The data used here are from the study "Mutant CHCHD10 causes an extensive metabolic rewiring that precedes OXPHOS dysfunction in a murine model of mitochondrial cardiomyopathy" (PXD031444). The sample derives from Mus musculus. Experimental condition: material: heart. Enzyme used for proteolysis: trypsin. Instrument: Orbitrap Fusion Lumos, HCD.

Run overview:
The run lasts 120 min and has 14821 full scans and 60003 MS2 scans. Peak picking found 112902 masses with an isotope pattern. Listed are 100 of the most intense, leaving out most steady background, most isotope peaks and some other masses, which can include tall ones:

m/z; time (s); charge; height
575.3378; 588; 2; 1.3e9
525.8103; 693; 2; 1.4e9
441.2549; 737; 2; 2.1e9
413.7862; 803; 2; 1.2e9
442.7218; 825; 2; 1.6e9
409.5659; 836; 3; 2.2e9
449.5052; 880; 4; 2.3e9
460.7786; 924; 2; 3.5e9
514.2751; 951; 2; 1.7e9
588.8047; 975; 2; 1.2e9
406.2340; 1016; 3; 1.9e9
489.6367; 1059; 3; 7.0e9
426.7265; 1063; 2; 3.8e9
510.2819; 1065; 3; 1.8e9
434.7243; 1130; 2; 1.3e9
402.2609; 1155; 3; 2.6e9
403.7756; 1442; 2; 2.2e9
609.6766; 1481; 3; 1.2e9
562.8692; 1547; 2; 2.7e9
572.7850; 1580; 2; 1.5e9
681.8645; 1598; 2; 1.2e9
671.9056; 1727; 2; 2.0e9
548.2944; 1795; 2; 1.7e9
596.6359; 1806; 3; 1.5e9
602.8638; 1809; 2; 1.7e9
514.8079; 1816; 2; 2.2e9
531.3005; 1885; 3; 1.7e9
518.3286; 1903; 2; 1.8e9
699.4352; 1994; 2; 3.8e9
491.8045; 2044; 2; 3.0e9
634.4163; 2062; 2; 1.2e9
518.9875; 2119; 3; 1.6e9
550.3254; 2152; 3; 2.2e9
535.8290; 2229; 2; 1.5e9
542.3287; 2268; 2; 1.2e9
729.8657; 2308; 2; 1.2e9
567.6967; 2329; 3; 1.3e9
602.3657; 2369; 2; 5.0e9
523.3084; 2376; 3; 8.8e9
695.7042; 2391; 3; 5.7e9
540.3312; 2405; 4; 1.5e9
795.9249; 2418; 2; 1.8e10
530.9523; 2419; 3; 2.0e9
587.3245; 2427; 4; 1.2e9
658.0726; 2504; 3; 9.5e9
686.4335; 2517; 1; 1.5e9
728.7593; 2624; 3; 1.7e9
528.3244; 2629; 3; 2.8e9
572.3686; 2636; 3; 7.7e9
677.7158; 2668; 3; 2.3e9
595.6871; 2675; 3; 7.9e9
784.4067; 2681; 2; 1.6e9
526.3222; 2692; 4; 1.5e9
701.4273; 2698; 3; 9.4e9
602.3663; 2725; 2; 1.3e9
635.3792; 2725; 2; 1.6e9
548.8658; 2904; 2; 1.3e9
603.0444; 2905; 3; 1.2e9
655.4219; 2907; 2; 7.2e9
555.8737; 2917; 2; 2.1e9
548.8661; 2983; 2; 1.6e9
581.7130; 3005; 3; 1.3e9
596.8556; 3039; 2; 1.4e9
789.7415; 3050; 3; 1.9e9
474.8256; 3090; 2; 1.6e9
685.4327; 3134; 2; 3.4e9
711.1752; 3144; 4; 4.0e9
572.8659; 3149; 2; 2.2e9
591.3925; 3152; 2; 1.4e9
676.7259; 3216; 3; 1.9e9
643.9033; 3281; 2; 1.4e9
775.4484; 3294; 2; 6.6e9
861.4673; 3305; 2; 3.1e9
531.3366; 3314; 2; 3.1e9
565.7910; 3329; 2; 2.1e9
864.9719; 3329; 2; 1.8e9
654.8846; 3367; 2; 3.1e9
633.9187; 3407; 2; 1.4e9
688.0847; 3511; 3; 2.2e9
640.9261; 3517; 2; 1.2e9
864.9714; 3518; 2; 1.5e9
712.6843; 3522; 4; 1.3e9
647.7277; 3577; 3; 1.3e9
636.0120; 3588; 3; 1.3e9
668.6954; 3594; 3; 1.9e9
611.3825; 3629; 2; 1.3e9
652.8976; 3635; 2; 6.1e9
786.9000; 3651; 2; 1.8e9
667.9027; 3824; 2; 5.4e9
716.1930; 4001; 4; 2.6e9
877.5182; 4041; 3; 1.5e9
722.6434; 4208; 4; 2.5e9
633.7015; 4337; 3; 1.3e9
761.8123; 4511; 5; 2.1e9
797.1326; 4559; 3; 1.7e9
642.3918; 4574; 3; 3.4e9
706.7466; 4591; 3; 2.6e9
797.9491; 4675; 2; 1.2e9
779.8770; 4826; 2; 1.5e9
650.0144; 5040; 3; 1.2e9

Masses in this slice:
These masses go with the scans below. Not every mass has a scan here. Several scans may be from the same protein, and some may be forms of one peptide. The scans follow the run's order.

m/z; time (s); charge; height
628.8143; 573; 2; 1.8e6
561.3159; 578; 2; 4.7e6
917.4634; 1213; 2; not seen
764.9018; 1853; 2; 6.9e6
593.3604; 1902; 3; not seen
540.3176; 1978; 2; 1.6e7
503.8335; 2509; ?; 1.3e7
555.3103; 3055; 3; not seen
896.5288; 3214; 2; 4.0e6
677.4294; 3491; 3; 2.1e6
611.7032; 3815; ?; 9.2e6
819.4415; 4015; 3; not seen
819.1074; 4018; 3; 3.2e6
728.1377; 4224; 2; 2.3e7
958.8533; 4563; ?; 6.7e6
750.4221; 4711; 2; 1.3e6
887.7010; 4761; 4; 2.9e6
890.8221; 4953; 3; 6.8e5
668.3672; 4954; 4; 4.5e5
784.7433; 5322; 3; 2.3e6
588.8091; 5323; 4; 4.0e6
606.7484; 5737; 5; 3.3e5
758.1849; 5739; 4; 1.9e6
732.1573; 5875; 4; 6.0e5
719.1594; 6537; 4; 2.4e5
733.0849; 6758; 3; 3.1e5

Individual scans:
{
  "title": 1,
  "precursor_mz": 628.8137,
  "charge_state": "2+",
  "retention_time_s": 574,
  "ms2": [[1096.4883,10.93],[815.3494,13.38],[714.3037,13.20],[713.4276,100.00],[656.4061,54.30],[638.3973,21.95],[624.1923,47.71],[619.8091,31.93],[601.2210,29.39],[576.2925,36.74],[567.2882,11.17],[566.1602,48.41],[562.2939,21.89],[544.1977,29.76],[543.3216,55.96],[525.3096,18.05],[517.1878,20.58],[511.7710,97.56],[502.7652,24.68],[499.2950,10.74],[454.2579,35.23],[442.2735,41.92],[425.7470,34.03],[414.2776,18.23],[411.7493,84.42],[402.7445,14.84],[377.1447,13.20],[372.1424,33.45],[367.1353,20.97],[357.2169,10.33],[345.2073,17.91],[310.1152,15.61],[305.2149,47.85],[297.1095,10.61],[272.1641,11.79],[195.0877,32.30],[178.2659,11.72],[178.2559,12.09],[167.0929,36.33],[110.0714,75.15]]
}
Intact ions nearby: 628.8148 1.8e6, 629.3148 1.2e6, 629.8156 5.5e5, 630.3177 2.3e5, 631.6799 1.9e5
Proposed peptide: [+304.2071]-HTLGHGDES
Confidence in the match: confident, 99%
Explained peaks:
H immonium	110.07
internal GH-CO	167.09
internal GH	195.09
whole tag	305.21
internal HGD	310.12
b4^2	357.22
internal GHGD	367.14
a1	414.28
b5^2	425.75
b1	442.27
b6^2	454.26
b7-H2O^2	502.77
b7^2	511.77
b2-H2O	525.31
b2	543.32
y5	544.20
b8-H2O^2	567.29
b8^2	576.29
y6	601.22
parent-H2O^2	619.81
b3-H2O	638.40
b3	656.41
b4	713.43
y7	714.30
y8	815.35

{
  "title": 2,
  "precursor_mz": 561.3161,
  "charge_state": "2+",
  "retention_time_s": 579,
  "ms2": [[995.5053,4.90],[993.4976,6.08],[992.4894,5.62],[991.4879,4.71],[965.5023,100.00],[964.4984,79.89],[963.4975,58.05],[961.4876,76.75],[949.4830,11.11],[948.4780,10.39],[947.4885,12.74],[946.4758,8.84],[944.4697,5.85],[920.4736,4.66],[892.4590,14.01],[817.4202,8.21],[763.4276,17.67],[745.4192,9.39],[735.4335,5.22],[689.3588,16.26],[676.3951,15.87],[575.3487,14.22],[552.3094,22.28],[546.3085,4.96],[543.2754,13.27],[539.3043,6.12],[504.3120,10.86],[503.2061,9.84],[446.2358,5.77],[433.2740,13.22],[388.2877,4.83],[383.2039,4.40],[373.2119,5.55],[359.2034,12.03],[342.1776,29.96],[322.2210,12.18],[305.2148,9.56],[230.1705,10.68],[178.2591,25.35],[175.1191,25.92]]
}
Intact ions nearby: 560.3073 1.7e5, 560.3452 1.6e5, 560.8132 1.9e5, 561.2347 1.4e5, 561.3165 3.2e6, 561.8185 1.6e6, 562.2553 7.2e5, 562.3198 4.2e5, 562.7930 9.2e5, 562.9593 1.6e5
Proposed peptide: [+304.2071]-QAATSPSR
Confidence in the match: confident, 99%
Explained peaks:
y1	175.12
whole tag	305.21
y3-NH3	342.18
y3	359.20
b1	433.27
y4	446.24
b2	504.31
parent-H2O^2	552.31
b3	575.35
b4	676.40
y7	689.36
a5	735.43
b5-H2O	745.42
b5	763.43

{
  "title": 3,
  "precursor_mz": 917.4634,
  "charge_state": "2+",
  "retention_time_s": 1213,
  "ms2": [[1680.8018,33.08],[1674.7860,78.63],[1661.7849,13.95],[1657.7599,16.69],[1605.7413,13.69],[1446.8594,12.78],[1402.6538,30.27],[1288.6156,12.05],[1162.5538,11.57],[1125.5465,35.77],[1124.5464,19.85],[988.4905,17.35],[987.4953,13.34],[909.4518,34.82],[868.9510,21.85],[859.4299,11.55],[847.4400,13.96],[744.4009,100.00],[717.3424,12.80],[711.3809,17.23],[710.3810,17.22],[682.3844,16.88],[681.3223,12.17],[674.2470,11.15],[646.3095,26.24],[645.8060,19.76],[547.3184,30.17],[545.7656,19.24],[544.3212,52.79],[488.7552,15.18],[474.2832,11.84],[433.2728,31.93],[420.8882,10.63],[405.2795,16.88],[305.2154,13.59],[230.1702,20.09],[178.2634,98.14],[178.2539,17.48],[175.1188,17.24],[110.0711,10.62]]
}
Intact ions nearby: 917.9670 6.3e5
Proposed peptide: [+304.2071]-QNYHQDAEAAINR
Confidence in the match: confident, 99%
Explained peaks:
H immonium	110.07
y1	175.12
whole tag	305.22
a1	405.28
b1	433.27
y5	544.32
b6^2	545.77
b2	547.32
b8^2	645.81
b8^2+i	646.31
b9^2	681.32
a3	682.38
b3	710.38
y7	744.40
b4	847.44
y8	859.43
y9	987.50
y10	1124.55

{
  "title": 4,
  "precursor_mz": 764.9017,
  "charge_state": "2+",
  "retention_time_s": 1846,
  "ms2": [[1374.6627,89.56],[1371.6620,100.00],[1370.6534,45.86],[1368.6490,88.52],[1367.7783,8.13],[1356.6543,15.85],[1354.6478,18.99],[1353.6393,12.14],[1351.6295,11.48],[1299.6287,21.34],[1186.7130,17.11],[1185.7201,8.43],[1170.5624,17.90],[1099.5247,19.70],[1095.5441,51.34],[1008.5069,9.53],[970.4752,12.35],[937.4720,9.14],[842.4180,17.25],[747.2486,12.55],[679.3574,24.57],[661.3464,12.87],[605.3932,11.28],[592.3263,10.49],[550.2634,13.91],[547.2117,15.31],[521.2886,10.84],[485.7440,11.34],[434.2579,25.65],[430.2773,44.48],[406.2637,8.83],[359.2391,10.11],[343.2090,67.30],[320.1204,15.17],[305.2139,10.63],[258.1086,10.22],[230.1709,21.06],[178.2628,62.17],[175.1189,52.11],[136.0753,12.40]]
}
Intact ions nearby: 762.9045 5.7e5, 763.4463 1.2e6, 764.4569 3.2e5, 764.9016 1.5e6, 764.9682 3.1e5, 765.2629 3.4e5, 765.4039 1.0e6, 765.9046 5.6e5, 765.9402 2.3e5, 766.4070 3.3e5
Proposed peptide: [+304.2071]-ESASYQEALAR
Confidence in the match: confident, 99%
Explained peaks:
Y immonium	136.08
y1	175.12
whole tag	305.21
y3	359.24
a1	406.26
y4	430.28
b1	434.26
b2	521.29
b3	592.33
b4-H2O	661.35
b4	679.36
b5	842.42
y8	937.47
b6	970.48
y9	1008.51
y10	1095.54
b7	1099.52
b8	1170.56

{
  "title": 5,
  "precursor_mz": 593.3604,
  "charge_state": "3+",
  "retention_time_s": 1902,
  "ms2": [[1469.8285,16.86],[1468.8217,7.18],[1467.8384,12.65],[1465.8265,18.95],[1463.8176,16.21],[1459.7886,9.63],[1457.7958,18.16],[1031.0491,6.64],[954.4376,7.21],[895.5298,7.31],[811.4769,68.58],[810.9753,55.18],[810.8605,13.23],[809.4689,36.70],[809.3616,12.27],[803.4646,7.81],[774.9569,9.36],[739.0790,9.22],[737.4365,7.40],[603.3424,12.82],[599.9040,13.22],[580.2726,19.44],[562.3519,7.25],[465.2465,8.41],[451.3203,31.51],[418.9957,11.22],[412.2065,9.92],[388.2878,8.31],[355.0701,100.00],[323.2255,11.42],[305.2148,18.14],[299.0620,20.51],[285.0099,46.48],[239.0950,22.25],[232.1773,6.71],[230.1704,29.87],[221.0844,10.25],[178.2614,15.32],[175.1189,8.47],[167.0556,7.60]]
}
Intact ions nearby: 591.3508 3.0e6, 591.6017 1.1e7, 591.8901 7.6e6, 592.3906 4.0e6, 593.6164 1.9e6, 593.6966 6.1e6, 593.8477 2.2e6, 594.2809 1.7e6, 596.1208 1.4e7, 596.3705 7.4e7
Proposed peptide: [+304.2071]-C[+57.0215]DLTTK[+304.2071]K[+304.2071]
Confidence in the match: fairly confident, 90%
Explained peaks:
whole tag	305.21
y1	451.32
b1	465.25
b2	580.27
y5^2	599.90

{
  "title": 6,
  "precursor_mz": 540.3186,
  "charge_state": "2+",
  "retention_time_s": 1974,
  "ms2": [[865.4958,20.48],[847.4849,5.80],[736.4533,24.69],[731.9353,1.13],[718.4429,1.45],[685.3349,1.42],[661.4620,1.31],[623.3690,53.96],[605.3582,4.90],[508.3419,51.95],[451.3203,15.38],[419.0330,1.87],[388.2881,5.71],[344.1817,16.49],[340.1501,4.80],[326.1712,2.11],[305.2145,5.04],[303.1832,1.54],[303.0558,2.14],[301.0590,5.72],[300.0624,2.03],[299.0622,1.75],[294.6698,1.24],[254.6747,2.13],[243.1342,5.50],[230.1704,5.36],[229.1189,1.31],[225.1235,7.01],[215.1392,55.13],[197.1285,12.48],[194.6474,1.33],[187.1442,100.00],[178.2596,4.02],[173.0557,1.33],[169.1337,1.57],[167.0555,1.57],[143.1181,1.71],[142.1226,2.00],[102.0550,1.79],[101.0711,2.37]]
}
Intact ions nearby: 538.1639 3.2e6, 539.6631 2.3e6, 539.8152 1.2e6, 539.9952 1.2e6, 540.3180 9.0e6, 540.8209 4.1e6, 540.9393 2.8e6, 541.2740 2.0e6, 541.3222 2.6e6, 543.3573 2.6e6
Proposed peptide: TIELDGK[+304.2071]
Confidence in the match: confident, 98%
Explained peaks:
E immonium	102.06
internal DG	173.06
a2	187.14
b2-H2O	197.13
b2	215.14
internal IE-H2O	225.12
internal LD	229.12
internal IE	243.13
whole tag	305.21
b3-H2O	326.17
b3	344.18
y1	451.32
y2	508.34
y3-H2O	605.36
y3	623.37
y4-H2O	718.44
y4	736.45
y5-H2O	847.48
y5	865.50

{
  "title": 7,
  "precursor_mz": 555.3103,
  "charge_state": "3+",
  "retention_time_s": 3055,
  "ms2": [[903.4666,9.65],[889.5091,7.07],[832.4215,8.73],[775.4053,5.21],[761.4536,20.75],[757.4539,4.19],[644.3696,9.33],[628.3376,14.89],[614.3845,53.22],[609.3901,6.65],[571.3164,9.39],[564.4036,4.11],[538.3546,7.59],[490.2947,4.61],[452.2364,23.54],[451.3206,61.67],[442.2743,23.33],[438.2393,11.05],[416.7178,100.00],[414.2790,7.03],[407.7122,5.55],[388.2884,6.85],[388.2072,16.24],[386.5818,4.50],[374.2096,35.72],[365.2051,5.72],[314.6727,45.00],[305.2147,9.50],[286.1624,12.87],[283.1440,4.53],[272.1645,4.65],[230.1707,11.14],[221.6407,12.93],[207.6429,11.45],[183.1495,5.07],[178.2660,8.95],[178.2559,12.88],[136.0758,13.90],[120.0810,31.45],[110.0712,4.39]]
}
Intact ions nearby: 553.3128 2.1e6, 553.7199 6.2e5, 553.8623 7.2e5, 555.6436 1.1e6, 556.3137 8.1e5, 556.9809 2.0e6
Proposed peptide: [+304.2071]-HEGFGAFYK[+304.2071]
Confidence in the match: confident, 99%
Explained peaks:
H immonium	110.07
F immonium	120.08
Y immonium	136.08
b1^2	221.64
b2^2	286.16
whole tag	305.21
b3^2	314.67
y7^3	365.21
b4^2	388.21
b5-H2O^2	407.71
a1	414.28
b5^2	416.72
b1	442.27
y1	451.32
b6^2	452.24
b2	571.32
y2	614.38
b3	628.34
y3	761.45
b4	775.41
b5	832.42
y5	889.51
b6	903.47

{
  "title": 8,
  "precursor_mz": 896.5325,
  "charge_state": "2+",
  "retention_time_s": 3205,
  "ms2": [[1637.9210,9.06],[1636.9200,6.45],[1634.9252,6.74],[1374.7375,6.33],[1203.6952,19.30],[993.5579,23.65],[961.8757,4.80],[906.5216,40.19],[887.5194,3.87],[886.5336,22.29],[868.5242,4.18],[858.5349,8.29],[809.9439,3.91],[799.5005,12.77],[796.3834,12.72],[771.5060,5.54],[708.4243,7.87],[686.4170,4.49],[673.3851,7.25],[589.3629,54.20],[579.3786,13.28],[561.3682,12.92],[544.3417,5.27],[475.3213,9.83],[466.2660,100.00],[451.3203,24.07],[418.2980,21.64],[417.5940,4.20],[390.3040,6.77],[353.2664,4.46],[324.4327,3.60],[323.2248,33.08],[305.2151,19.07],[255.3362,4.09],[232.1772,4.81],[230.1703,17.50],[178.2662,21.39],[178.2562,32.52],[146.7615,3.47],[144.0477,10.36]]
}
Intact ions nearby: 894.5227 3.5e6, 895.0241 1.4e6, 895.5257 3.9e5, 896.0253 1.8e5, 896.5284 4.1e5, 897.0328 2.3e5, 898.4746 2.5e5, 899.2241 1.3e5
Proposed peptide: [+304.2071]-LGNPLSPTEQK[+304.2071]
Confidence in the match: confident, 99%
Explained peaks:
whole tag	305.22
a1	390.30
b1	418.30
y1	451.32
b2	475.32
a3	561.37
y2	579.38
b3	589.36
b4	686.42
y3	708.42
a5	771.51
b5	799.50
a6	858.53
b6-H2O	868.52
b6	886.53
parent-H2O^2	887.52
y5	906.52
y6	993.56
y8	1203.70

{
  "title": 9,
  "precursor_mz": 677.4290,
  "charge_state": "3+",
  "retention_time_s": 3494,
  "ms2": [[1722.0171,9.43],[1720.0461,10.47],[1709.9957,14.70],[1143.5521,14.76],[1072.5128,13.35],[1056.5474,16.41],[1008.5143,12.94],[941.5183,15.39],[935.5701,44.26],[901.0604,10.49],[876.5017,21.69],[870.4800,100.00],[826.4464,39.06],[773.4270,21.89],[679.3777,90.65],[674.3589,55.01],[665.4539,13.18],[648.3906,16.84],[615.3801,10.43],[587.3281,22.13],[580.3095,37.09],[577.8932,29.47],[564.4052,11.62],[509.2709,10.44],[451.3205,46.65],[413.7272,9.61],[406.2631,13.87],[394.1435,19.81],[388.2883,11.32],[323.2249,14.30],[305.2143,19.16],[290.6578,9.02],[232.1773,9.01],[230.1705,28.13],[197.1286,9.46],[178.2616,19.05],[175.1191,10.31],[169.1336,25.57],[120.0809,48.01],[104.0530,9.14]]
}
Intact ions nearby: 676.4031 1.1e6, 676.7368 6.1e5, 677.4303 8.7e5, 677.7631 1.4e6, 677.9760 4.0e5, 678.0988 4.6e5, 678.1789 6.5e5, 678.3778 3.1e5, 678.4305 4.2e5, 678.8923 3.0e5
Proposed peptide: [+304.2071]-TIELDGK[+304.2071]TIK[+304.2071]
Confidence in the match: confident, 99%
Explained peaks:
whole tag	305.21
b1	406.26
y1	451.32
y2	564.41
y5^2	577.89
b3	648.39
y3	665.45
b5	876.50

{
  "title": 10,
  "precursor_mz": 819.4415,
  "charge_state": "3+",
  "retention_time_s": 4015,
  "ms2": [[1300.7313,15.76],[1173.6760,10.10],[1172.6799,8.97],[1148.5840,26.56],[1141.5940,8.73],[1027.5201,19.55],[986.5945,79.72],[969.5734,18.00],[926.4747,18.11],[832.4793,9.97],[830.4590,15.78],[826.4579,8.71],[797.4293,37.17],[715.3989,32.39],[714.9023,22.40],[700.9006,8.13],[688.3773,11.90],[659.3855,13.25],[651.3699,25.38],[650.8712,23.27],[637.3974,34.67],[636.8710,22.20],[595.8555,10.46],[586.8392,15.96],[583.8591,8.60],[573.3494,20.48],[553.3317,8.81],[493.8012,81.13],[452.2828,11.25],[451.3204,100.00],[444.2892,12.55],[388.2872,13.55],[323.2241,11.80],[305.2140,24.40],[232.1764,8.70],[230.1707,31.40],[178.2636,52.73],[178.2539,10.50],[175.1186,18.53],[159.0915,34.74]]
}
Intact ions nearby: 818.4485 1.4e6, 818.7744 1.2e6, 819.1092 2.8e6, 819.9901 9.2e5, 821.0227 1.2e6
Proposed peptide: [+304.2071]-RPTVLDWQQTEC[+57.0215]WK[+304.2071] as its M+1 isotope
Confidence in the match: confident, 99%
Explained peaks:
W immonium	159.09
whole tag	305.21
y1	451.32
b6^2	493.80
b7^2	586.84
y2	637.40
b8^2	650.87
b8^2+i	651.37
b9^2	714.90
b9^2+i	715.40
y3	797.43
y4	926.47
b6-NH3	969.57
b6	986.59
y5	1027.52
b7	1172.68
b7+i	1173.68
b8	1300.73

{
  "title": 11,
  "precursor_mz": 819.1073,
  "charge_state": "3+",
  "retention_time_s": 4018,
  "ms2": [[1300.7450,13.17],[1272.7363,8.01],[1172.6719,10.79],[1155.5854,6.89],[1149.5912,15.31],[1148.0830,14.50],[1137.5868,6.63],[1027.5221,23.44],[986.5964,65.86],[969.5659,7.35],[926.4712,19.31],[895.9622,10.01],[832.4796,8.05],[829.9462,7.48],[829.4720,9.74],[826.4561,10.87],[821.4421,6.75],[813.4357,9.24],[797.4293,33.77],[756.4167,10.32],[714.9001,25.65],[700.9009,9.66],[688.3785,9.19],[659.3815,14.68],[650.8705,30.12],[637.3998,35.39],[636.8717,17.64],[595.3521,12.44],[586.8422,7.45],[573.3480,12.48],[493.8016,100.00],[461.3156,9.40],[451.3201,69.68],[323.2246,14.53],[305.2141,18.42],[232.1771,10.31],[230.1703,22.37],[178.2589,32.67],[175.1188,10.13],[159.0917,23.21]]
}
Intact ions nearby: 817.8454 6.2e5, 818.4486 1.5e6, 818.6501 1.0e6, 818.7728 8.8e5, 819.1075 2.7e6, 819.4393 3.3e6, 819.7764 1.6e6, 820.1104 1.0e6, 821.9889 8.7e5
Proposed peptide: [+304.2071]-RPTVLDWQQTEC[+57.0215]WK[+304.2071]
Confidence in the match: confident, 99%
Explained peaks:
W immonium	159.09
whole tag	305.21
y1	451.32
b1	461.32
b6^2	493.80
b7^2	586.84
y2	637.40
b8^2	650.87
b9^2	714.90
b10-H2O^2	756.42
y3	797.43
parent-NH3^3	813.44
b11^2	829.95
y4	926.47
b6-NH3	969.57
b6	986.60
y5	1027.52
y6	1155.59
b7	1172.67
a8	1272.74
b8	1300.75

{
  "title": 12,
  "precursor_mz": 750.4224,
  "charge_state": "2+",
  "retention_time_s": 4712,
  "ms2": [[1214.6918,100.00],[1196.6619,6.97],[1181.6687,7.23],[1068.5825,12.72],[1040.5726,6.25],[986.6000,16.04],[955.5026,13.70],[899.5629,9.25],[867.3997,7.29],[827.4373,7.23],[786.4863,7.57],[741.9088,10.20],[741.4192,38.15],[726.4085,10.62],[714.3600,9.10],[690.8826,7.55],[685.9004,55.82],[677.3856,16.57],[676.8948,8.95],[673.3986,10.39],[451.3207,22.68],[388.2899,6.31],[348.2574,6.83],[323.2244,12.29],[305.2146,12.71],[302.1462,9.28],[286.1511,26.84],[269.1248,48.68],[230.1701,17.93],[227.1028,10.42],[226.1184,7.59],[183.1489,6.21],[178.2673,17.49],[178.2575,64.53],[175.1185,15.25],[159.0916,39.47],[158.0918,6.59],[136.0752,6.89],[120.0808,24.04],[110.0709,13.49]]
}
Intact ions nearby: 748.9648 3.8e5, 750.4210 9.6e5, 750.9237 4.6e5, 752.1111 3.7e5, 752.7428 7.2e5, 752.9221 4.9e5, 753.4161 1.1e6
Proposed peptide: ERPMSLLQLLGSR
Confidence in the match: confident, 99%
Explained peaks:
y1-NH3	158.09
y1	175.12
b2-NH3	269.12
b2	286.15
y3-NH3	302.15
y6	673.40
y12-H2O^2	676.89
y12-NH3^2	677.39
y12^2	685.90
b6	714.36
parent-H2O^2	741.42
parent-NH3^2	741.91
y7	786.49
b7	827.44
y8	899.56
b8	955.50
y9	986.60
b9	1068.58
b10	1181.67
y11	1214.69

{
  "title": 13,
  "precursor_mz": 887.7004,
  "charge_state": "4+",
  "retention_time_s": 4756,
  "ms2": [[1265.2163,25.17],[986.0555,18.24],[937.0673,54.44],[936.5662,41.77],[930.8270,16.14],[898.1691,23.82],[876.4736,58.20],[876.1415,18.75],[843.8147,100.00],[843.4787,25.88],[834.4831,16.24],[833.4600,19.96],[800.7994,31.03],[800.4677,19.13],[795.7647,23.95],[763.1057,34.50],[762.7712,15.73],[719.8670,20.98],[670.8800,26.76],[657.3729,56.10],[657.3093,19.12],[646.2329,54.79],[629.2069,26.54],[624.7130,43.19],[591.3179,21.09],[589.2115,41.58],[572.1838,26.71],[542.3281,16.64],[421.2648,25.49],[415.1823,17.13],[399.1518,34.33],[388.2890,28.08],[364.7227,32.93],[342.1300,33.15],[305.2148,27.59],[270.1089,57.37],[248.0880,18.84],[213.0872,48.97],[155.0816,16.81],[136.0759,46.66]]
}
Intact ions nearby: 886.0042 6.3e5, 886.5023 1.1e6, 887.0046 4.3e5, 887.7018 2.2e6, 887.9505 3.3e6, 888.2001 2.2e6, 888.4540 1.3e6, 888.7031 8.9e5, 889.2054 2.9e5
Proposed peptide: [+304.2071]-RTPS[+79.9663]LLEQEVK[+304.2071]PSTELEYLGPDEND
Confidence in the match: tentative, 50%
Next best: [+304.2071]-RT[+79.9663]PSLLEQEVK[+304.2071]PSTELEYLGPDEND, tentative, 40%
Explained peaks for the leading candidate:
Y immonium	136.08
y2	248.09
internal GPD	270.11
whole tag	305.21
internal PDE	342.13
b4-H3PO4^2	364.72
internal GPDE	399.15
internal PSTE	415.18
b5-H3PO4^2	421.26
b7-H3PO4^2	542.33
y5-NH3	572.18
y5	589.21
b7^2	591.32
y6-NH3	629.21
y6	646.23
internal PSTELE	657.31
b11^3	657.37
b9-H3PO4^2	670.88
b9^2	719.87
b17^3	876.14
b11-H3PO4^2	936.57
b11-H3PO4^2+i	937.07

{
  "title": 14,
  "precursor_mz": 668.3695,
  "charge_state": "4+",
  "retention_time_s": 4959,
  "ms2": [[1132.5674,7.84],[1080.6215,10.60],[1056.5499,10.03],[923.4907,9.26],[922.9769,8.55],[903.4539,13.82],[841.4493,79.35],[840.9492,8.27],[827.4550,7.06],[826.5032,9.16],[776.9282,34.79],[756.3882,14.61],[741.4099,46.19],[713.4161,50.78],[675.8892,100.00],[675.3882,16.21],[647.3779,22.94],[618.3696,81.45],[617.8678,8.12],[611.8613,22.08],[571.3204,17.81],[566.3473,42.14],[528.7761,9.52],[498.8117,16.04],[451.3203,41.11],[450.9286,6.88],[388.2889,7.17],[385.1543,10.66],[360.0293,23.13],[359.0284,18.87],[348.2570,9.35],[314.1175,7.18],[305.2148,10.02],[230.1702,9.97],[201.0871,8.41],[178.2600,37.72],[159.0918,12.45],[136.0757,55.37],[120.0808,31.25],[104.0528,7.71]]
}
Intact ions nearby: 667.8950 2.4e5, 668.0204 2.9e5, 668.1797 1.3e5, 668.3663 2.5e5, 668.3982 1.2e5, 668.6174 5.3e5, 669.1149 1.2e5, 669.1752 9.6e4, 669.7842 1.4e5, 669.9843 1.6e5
Proposed peptide: [+304.2071]-K[+304.2071]MGAPEAGMAEYLFDK[+304.2071]
Confidence in the match: confident, 99%
Explained peaks:
M immonium	104.05
F immonium	120.08
Y immonium	136.08
internal EA	201.09
whole tag	305.21
y1	451.32
b4^2	498.81
y2	566.35
b6^2	611.86
b7^2	647.38
b8^2	675.89
y3	713.42
b9^2	741.41
b10^2	776.93
y4	826.50
b11^2	841.45
b12^2	922.98

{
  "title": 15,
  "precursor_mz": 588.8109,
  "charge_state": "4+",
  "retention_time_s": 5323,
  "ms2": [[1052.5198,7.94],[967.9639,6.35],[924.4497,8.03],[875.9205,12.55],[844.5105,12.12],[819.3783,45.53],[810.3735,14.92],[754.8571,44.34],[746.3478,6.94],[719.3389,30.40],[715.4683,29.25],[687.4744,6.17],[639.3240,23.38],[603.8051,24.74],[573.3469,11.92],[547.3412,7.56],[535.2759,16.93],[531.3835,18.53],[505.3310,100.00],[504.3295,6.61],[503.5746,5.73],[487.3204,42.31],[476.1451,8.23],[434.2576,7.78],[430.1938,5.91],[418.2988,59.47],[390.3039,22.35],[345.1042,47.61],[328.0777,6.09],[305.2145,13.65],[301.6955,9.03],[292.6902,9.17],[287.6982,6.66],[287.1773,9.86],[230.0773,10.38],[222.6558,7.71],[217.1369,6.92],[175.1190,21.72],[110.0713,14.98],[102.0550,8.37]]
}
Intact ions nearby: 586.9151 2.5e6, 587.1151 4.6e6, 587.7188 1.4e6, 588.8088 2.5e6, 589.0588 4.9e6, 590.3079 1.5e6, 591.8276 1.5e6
Proposed peptide: [+304.2071]-LSPLEAC[+57.0215]AHSFFDELRR
Confidence in the match: confident, 99%
Explained peaks:
E immonium	102.06
H immonium	110.07
y1	175.12
y3^2	222.66
y4^2	287.18
whole tag	305.21
a1	390.30
b1	418.30
b2-H2O	487.32
y12^3	503.57
b2	505.33
y8^2	535.28
y4	573.35
y9^2	603.81
y10^2	639.32
a4	687.47
b4	715.47
y11^2	719.34
y12-NH3^2	746.35
y12^2	754.86
y13-H2O^2	810.37
y13^2	819.38
b5	844.51
y14^2	875.92
y15^2	924.45
y16^2	967.96
y8-NH3	1052.52

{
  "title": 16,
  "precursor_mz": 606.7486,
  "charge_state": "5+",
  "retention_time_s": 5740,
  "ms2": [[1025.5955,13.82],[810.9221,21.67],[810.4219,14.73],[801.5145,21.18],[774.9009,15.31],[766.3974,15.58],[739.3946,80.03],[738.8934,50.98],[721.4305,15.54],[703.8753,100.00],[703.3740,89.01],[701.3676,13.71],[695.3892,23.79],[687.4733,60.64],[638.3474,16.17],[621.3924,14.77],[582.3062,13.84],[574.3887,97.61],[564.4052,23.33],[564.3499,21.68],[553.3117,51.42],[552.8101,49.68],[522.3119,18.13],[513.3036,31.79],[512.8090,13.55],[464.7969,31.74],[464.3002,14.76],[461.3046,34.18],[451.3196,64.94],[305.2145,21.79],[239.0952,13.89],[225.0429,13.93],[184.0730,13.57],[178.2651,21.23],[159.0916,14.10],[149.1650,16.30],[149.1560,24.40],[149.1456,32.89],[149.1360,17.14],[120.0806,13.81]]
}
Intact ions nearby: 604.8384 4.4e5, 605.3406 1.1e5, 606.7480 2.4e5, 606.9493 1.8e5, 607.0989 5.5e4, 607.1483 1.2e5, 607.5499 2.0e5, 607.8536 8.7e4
Proposed peptide: [+304.2071]-RLTGWADVSDALAELK[+304.2071]DEK[+304.2071]
Confidence in the match: fairly confident, 90%
Explained peaks:
W immonium	159.09
whole tag	305.21
y1	451.32
b7^2	552.81
b7^2+i	553.31
y4^2	564.35
y3	695.39
b10^2	703.37
b10^2+i	703.88
b11^2	738.89
b11^2+i	739.39

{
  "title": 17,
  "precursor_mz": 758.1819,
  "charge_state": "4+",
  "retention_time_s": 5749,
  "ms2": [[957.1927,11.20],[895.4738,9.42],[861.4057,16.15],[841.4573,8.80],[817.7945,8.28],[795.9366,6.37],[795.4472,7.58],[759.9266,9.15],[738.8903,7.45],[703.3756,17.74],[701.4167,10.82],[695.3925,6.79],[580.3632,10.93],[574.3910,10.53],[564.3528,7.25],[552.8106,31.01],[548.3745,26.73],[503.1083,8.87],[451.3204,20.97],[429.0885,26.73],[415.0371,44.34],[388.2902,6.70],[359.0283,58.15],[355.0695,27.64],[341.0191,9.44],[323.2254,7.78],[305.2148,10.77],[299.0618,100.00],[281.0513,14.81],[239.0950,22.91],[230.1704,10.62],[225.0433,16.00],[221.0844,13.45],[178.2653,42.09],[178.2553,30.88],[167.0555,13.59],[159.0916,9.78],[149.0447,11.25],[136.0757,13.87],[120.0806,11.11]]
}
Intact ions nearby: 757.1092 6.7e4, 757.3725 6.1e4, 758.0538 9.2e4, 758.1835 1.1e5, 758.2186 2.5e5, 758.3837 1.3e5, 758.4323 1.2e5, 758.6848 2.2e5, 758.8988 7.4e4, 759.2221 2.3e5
Same neutral mass as scan 16, at another charge and at about the same time. Recurring here: scan 16's b7^2, b10^2, b11^2, y1, y3 and y4^2.
Proposed peptide: [+304.2071]-RLTGWADVSDALAELK[+304.2071]DEK[+304.2071]
Confidence in the match: confident, 99%
Explained peaks:
W immonium	159.09
whole tag	305.21
y1	451.32
b7^2	552.81
y4^2	564.35
b2	574.39
y2	580.36
y3	695.39
b10^2	703.38
b11^2	738.89
b12^2	795.45
b14^2	895.47

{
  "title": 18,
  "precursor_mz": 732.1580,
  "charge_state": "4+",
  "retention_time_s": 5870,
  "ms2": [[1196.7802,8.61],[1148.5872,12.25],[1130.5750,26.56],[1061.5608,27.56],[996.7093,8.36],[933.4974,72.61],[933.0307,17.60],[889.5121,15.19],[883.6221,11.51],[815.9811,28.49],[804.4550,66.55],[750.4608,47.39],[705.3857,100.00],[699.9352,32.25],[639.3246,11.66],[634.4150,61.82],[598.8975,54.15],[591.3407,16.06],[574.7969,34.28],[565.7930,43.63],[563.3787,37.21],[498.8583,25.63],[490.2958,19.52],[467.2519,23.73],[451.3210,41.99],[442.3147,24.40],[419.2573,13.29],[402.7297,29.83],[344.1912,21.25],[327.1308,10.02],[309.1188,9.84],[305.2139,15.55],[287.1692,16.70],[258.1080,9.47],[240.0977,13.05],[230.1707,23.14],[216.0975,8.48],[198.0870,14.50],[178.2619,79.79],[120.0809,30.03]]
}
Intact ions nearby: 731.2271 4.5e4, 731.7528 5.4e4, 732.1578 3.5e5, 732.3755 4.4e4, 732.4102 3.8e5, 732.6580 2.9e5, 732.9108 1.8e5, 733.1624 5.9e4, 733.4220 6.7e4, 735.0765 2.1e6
Proposed peptide: [+304.2071]-NATNVEQSFMTMAAEIK[+304.2071]K[+304.2071]
Confidence in the match: confident, 99%
Explained peaks:
F immonium	120.08
internal TN-H2O	198.09
internal TN	216.10
internal EQ-H2O	240.10
internal EQ	258.11
whole tag	305.21
b1	419.26
y2^2	442.31
y1	451.32
b2	490.30
y3^2	498.86
y4^2	563.38
b3	591.34
y5^2	598.90
y6^2	634.42
y7^2	699.94
b4	705.39
y8^2	750.46
b5	804.46
y9^2	815.98
y2	883.62
y10^2	889.51
y11^2	933.03
b6	933.50
y3	996.71
b7	1061.56
b8-H2O	1130.58
b8	1148.59
y5	1196.78

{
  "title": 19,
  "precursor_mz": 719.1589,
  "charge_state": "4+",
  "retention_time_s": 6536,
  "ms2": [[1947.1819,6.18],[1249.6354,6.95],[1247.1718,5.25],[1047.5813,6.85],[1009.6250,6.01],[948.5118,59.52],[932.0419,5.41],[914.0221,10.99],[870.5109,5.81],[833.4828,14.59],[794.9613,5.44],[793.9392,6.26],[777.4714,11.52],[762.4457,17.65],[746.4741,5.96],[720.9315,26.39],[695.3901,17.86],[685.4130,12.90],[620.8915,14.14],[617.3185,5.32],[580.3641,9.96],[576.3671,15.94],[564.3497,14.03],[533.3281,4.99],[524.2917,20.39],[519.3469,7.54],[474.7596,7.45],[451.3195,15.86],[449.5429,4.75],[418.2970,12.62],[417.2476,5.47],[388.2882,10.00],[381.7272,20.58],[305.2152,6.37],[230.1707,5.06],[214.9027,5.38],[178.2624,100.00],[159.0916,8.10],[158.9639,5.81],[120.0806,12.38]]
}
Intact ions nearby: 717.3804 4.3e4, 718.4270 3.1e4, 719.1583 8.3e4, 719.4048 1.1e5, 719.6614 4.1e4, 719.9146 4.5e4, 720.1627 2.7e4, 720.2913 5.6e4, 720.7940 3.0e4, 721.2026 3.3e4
Against scan 17, the neutral mass is about 156.09 Da lighter. Recurring here: that scan's y1, y2, y3 and y4^2. Moved by the same mass: that scan's b2 to 418.30 (b1 here).
Proposed peptide: [+304.2071]-LTGWADVSDALAELK[+304.2071]DEK[+304.2071]
Confidence in the match: confident, 99%
Explained peaks:
W immonium	159.09
whole tag	305.22
b1	418.30
y1	451.32
b2	519.35
y4^2	564.35
b3	576.37
y2	580.36
y5^2	620.89
y6^2	685.41
y3	695.39
y7^2	720.93
internal AELK[+304.2071]	746.47
b4	762.45
y8^2	777.47
b5	833.48
y10^2	870.51
y11^2	914.02
b6	948.51
b7	1047.58
b9	1249.64

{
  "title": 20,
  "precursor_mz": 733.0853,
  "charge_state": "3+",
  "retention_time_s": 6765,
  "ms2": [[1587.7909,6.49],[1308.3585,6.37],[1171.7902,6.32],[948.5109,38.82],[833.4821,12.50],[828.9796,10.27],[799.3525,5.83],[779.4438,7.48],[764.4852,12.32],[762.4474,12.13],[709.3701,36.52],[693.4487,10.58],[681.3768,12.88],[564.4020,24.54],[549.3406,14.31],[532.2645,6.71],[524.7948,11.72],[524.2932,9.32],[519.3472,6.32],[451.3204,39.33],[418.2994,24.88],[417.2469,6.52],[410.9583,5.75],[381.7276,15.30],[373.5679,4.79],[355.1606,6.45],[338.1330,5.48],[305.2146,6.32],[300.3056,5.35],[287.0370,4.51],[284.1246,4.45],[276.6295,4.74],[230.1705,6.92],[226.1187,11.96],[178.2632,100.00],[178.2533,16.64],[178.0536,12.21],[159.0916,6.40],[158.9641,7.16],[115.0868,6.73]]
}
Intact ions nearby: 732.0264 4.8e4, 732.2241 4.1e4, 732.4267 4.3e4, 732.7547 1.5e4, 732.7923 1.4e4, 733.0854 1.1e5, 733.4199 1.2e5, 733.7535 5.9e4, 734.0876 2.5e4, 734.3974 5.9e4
Relative to scan 19, this peptide measures about 676.37 Da lighter. Shared peaks include that scan's b1, b2, b4, b5, b6 and y1.
Proposed peptide: [+304.2071]-LTGWADVSDALAELK[+304.2071]
Confidence in the match: confident, 99%
Explained peaks:
W immonium	159.09
whole tag	305.21
b1	418.30
y1	451.32
b2	519.35
y2	564.40
y3	693.45
b4	762.45
y4	764.49
b5	833.48
b6	948.51

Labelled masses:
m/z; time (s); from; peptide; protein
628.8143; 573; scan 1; [+304.2071]-HTLGHGDES; Fth1
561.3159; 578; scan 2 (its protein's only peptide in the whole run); [+304.2071]-QAATSPSR; Igsf8 (rests on one peptide)
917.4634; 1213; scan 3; [+304.2071]-QNYHQDAEAAINR; Fth1
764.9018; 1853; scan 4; [+304.2071]-ESASYQEALAR; Gfap
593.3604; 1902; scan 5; [+304.2071]-C[+57.0215]DLTTK[+304.2071]K[+304.2071]; Rab1a
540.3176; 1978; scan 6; TIELDGK[+304.2071]; Rab1a (or a close relative)
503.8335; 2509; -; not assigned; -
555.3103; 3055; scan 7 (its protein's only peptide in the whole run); [+304.2071]-HEGFGAFYK[+304.2071]; Slc25a24 (rests on one peptide)
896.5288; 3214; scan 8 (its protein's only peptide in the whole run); [+304.2071]-LGNPLSPTEQK[+304.2071]; Dnajc28 (rests on one peptide)
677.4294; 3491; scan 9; [+304.2071]-TIELDGK[+304.2071]TIK[+304.2071]; Rab1a (or a close relative)
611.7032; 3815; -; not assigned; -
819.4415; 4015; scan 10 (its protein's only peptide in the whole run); [+304.2071]-RPTVLDWQQTEC[+57.0215]WK[+304.2071] as its M+1 isotope; Tefm (rests on one peptide)
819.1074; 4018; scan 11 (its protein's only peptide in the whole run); [+304.2071]-RPTVLDWQQTEC[+57.0215]WK[+304.2071]; Tefm (rests on one peptide)
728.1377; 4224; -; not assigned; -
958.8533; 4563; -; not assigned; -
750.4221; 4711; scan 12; ERPMSLLQLLGSR; Slc2a4
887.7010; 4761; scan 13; [+304.2071]-RTPS[+79.9663]LLEQEVK[+304.2071]PSTELEYLGPDEND (site uncertain); Slc2a4
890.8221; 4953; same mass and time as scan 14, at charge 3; [+304.2071]-K[+304.2071]MGAPEAGMAEYLFDK[+304.2071]; Fth1
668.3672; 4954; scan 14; [+304.2071]-K[+304.2071]MGAPEAGMAEYLFDK[+304.2071]; Fth1
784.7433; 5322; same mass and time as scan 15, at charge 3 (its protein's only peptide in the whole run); [+304.2071]-LSPLEAC[+57.0215]AHSFFDELRR; Gsk3a (rests on one peptide)
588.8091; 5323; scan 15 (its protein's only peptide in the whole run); [+304.2071]-LSPLEAC[+57.0215]AHSFFDELRR; Gsk3a (rests on one peptide)
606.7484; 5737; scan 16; [+304.2071]-RLTGWADVSDALAELK[+304.2071]DEK[+304.2071]; Slc2a4
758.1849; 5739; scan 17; [+304.2071]-RLTGWADVSDALAELK[+304.2071]DEK[+304.2071]; Slc2a4
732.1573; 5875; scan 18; [+304.2071]-NATNVEQSFMTMAAEIK[+304.2071]K[+304.2071]; Rab1a
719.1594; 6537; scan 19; [+304.2071]-LTGWADVSDALAELK[+304.2071]DEK[+304.2071]; Slc2a4
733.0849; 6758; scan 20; [+304.2071]-LTGWADVSDALAELK[+304.2071]; Slc2a4

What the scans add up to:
- Scans 1, 3 and 14: 3 peptides of Ferritin heavy chain (Fth1, P09528). These scans cover residues 11-23 and 158-182 of its 182 residues.
- Scans 5, 6, 9 and 18: 4 peptides of Ras-related protein Rab-1A (Rab1a, P62821). These scans cover residues 52-61, 126-132 and 157-174 of its 205 residues. 2 of the peptides could also come from a close relative.
- Scans 12, 13, 16, 17, 19 and 20: 5 peptides of Solute carrier family 2, facilitated glucose transporter member 4 (Slc2a4, P14142). These scans cover residues 246-264, 270-282 and 485-509 of its 509 residues.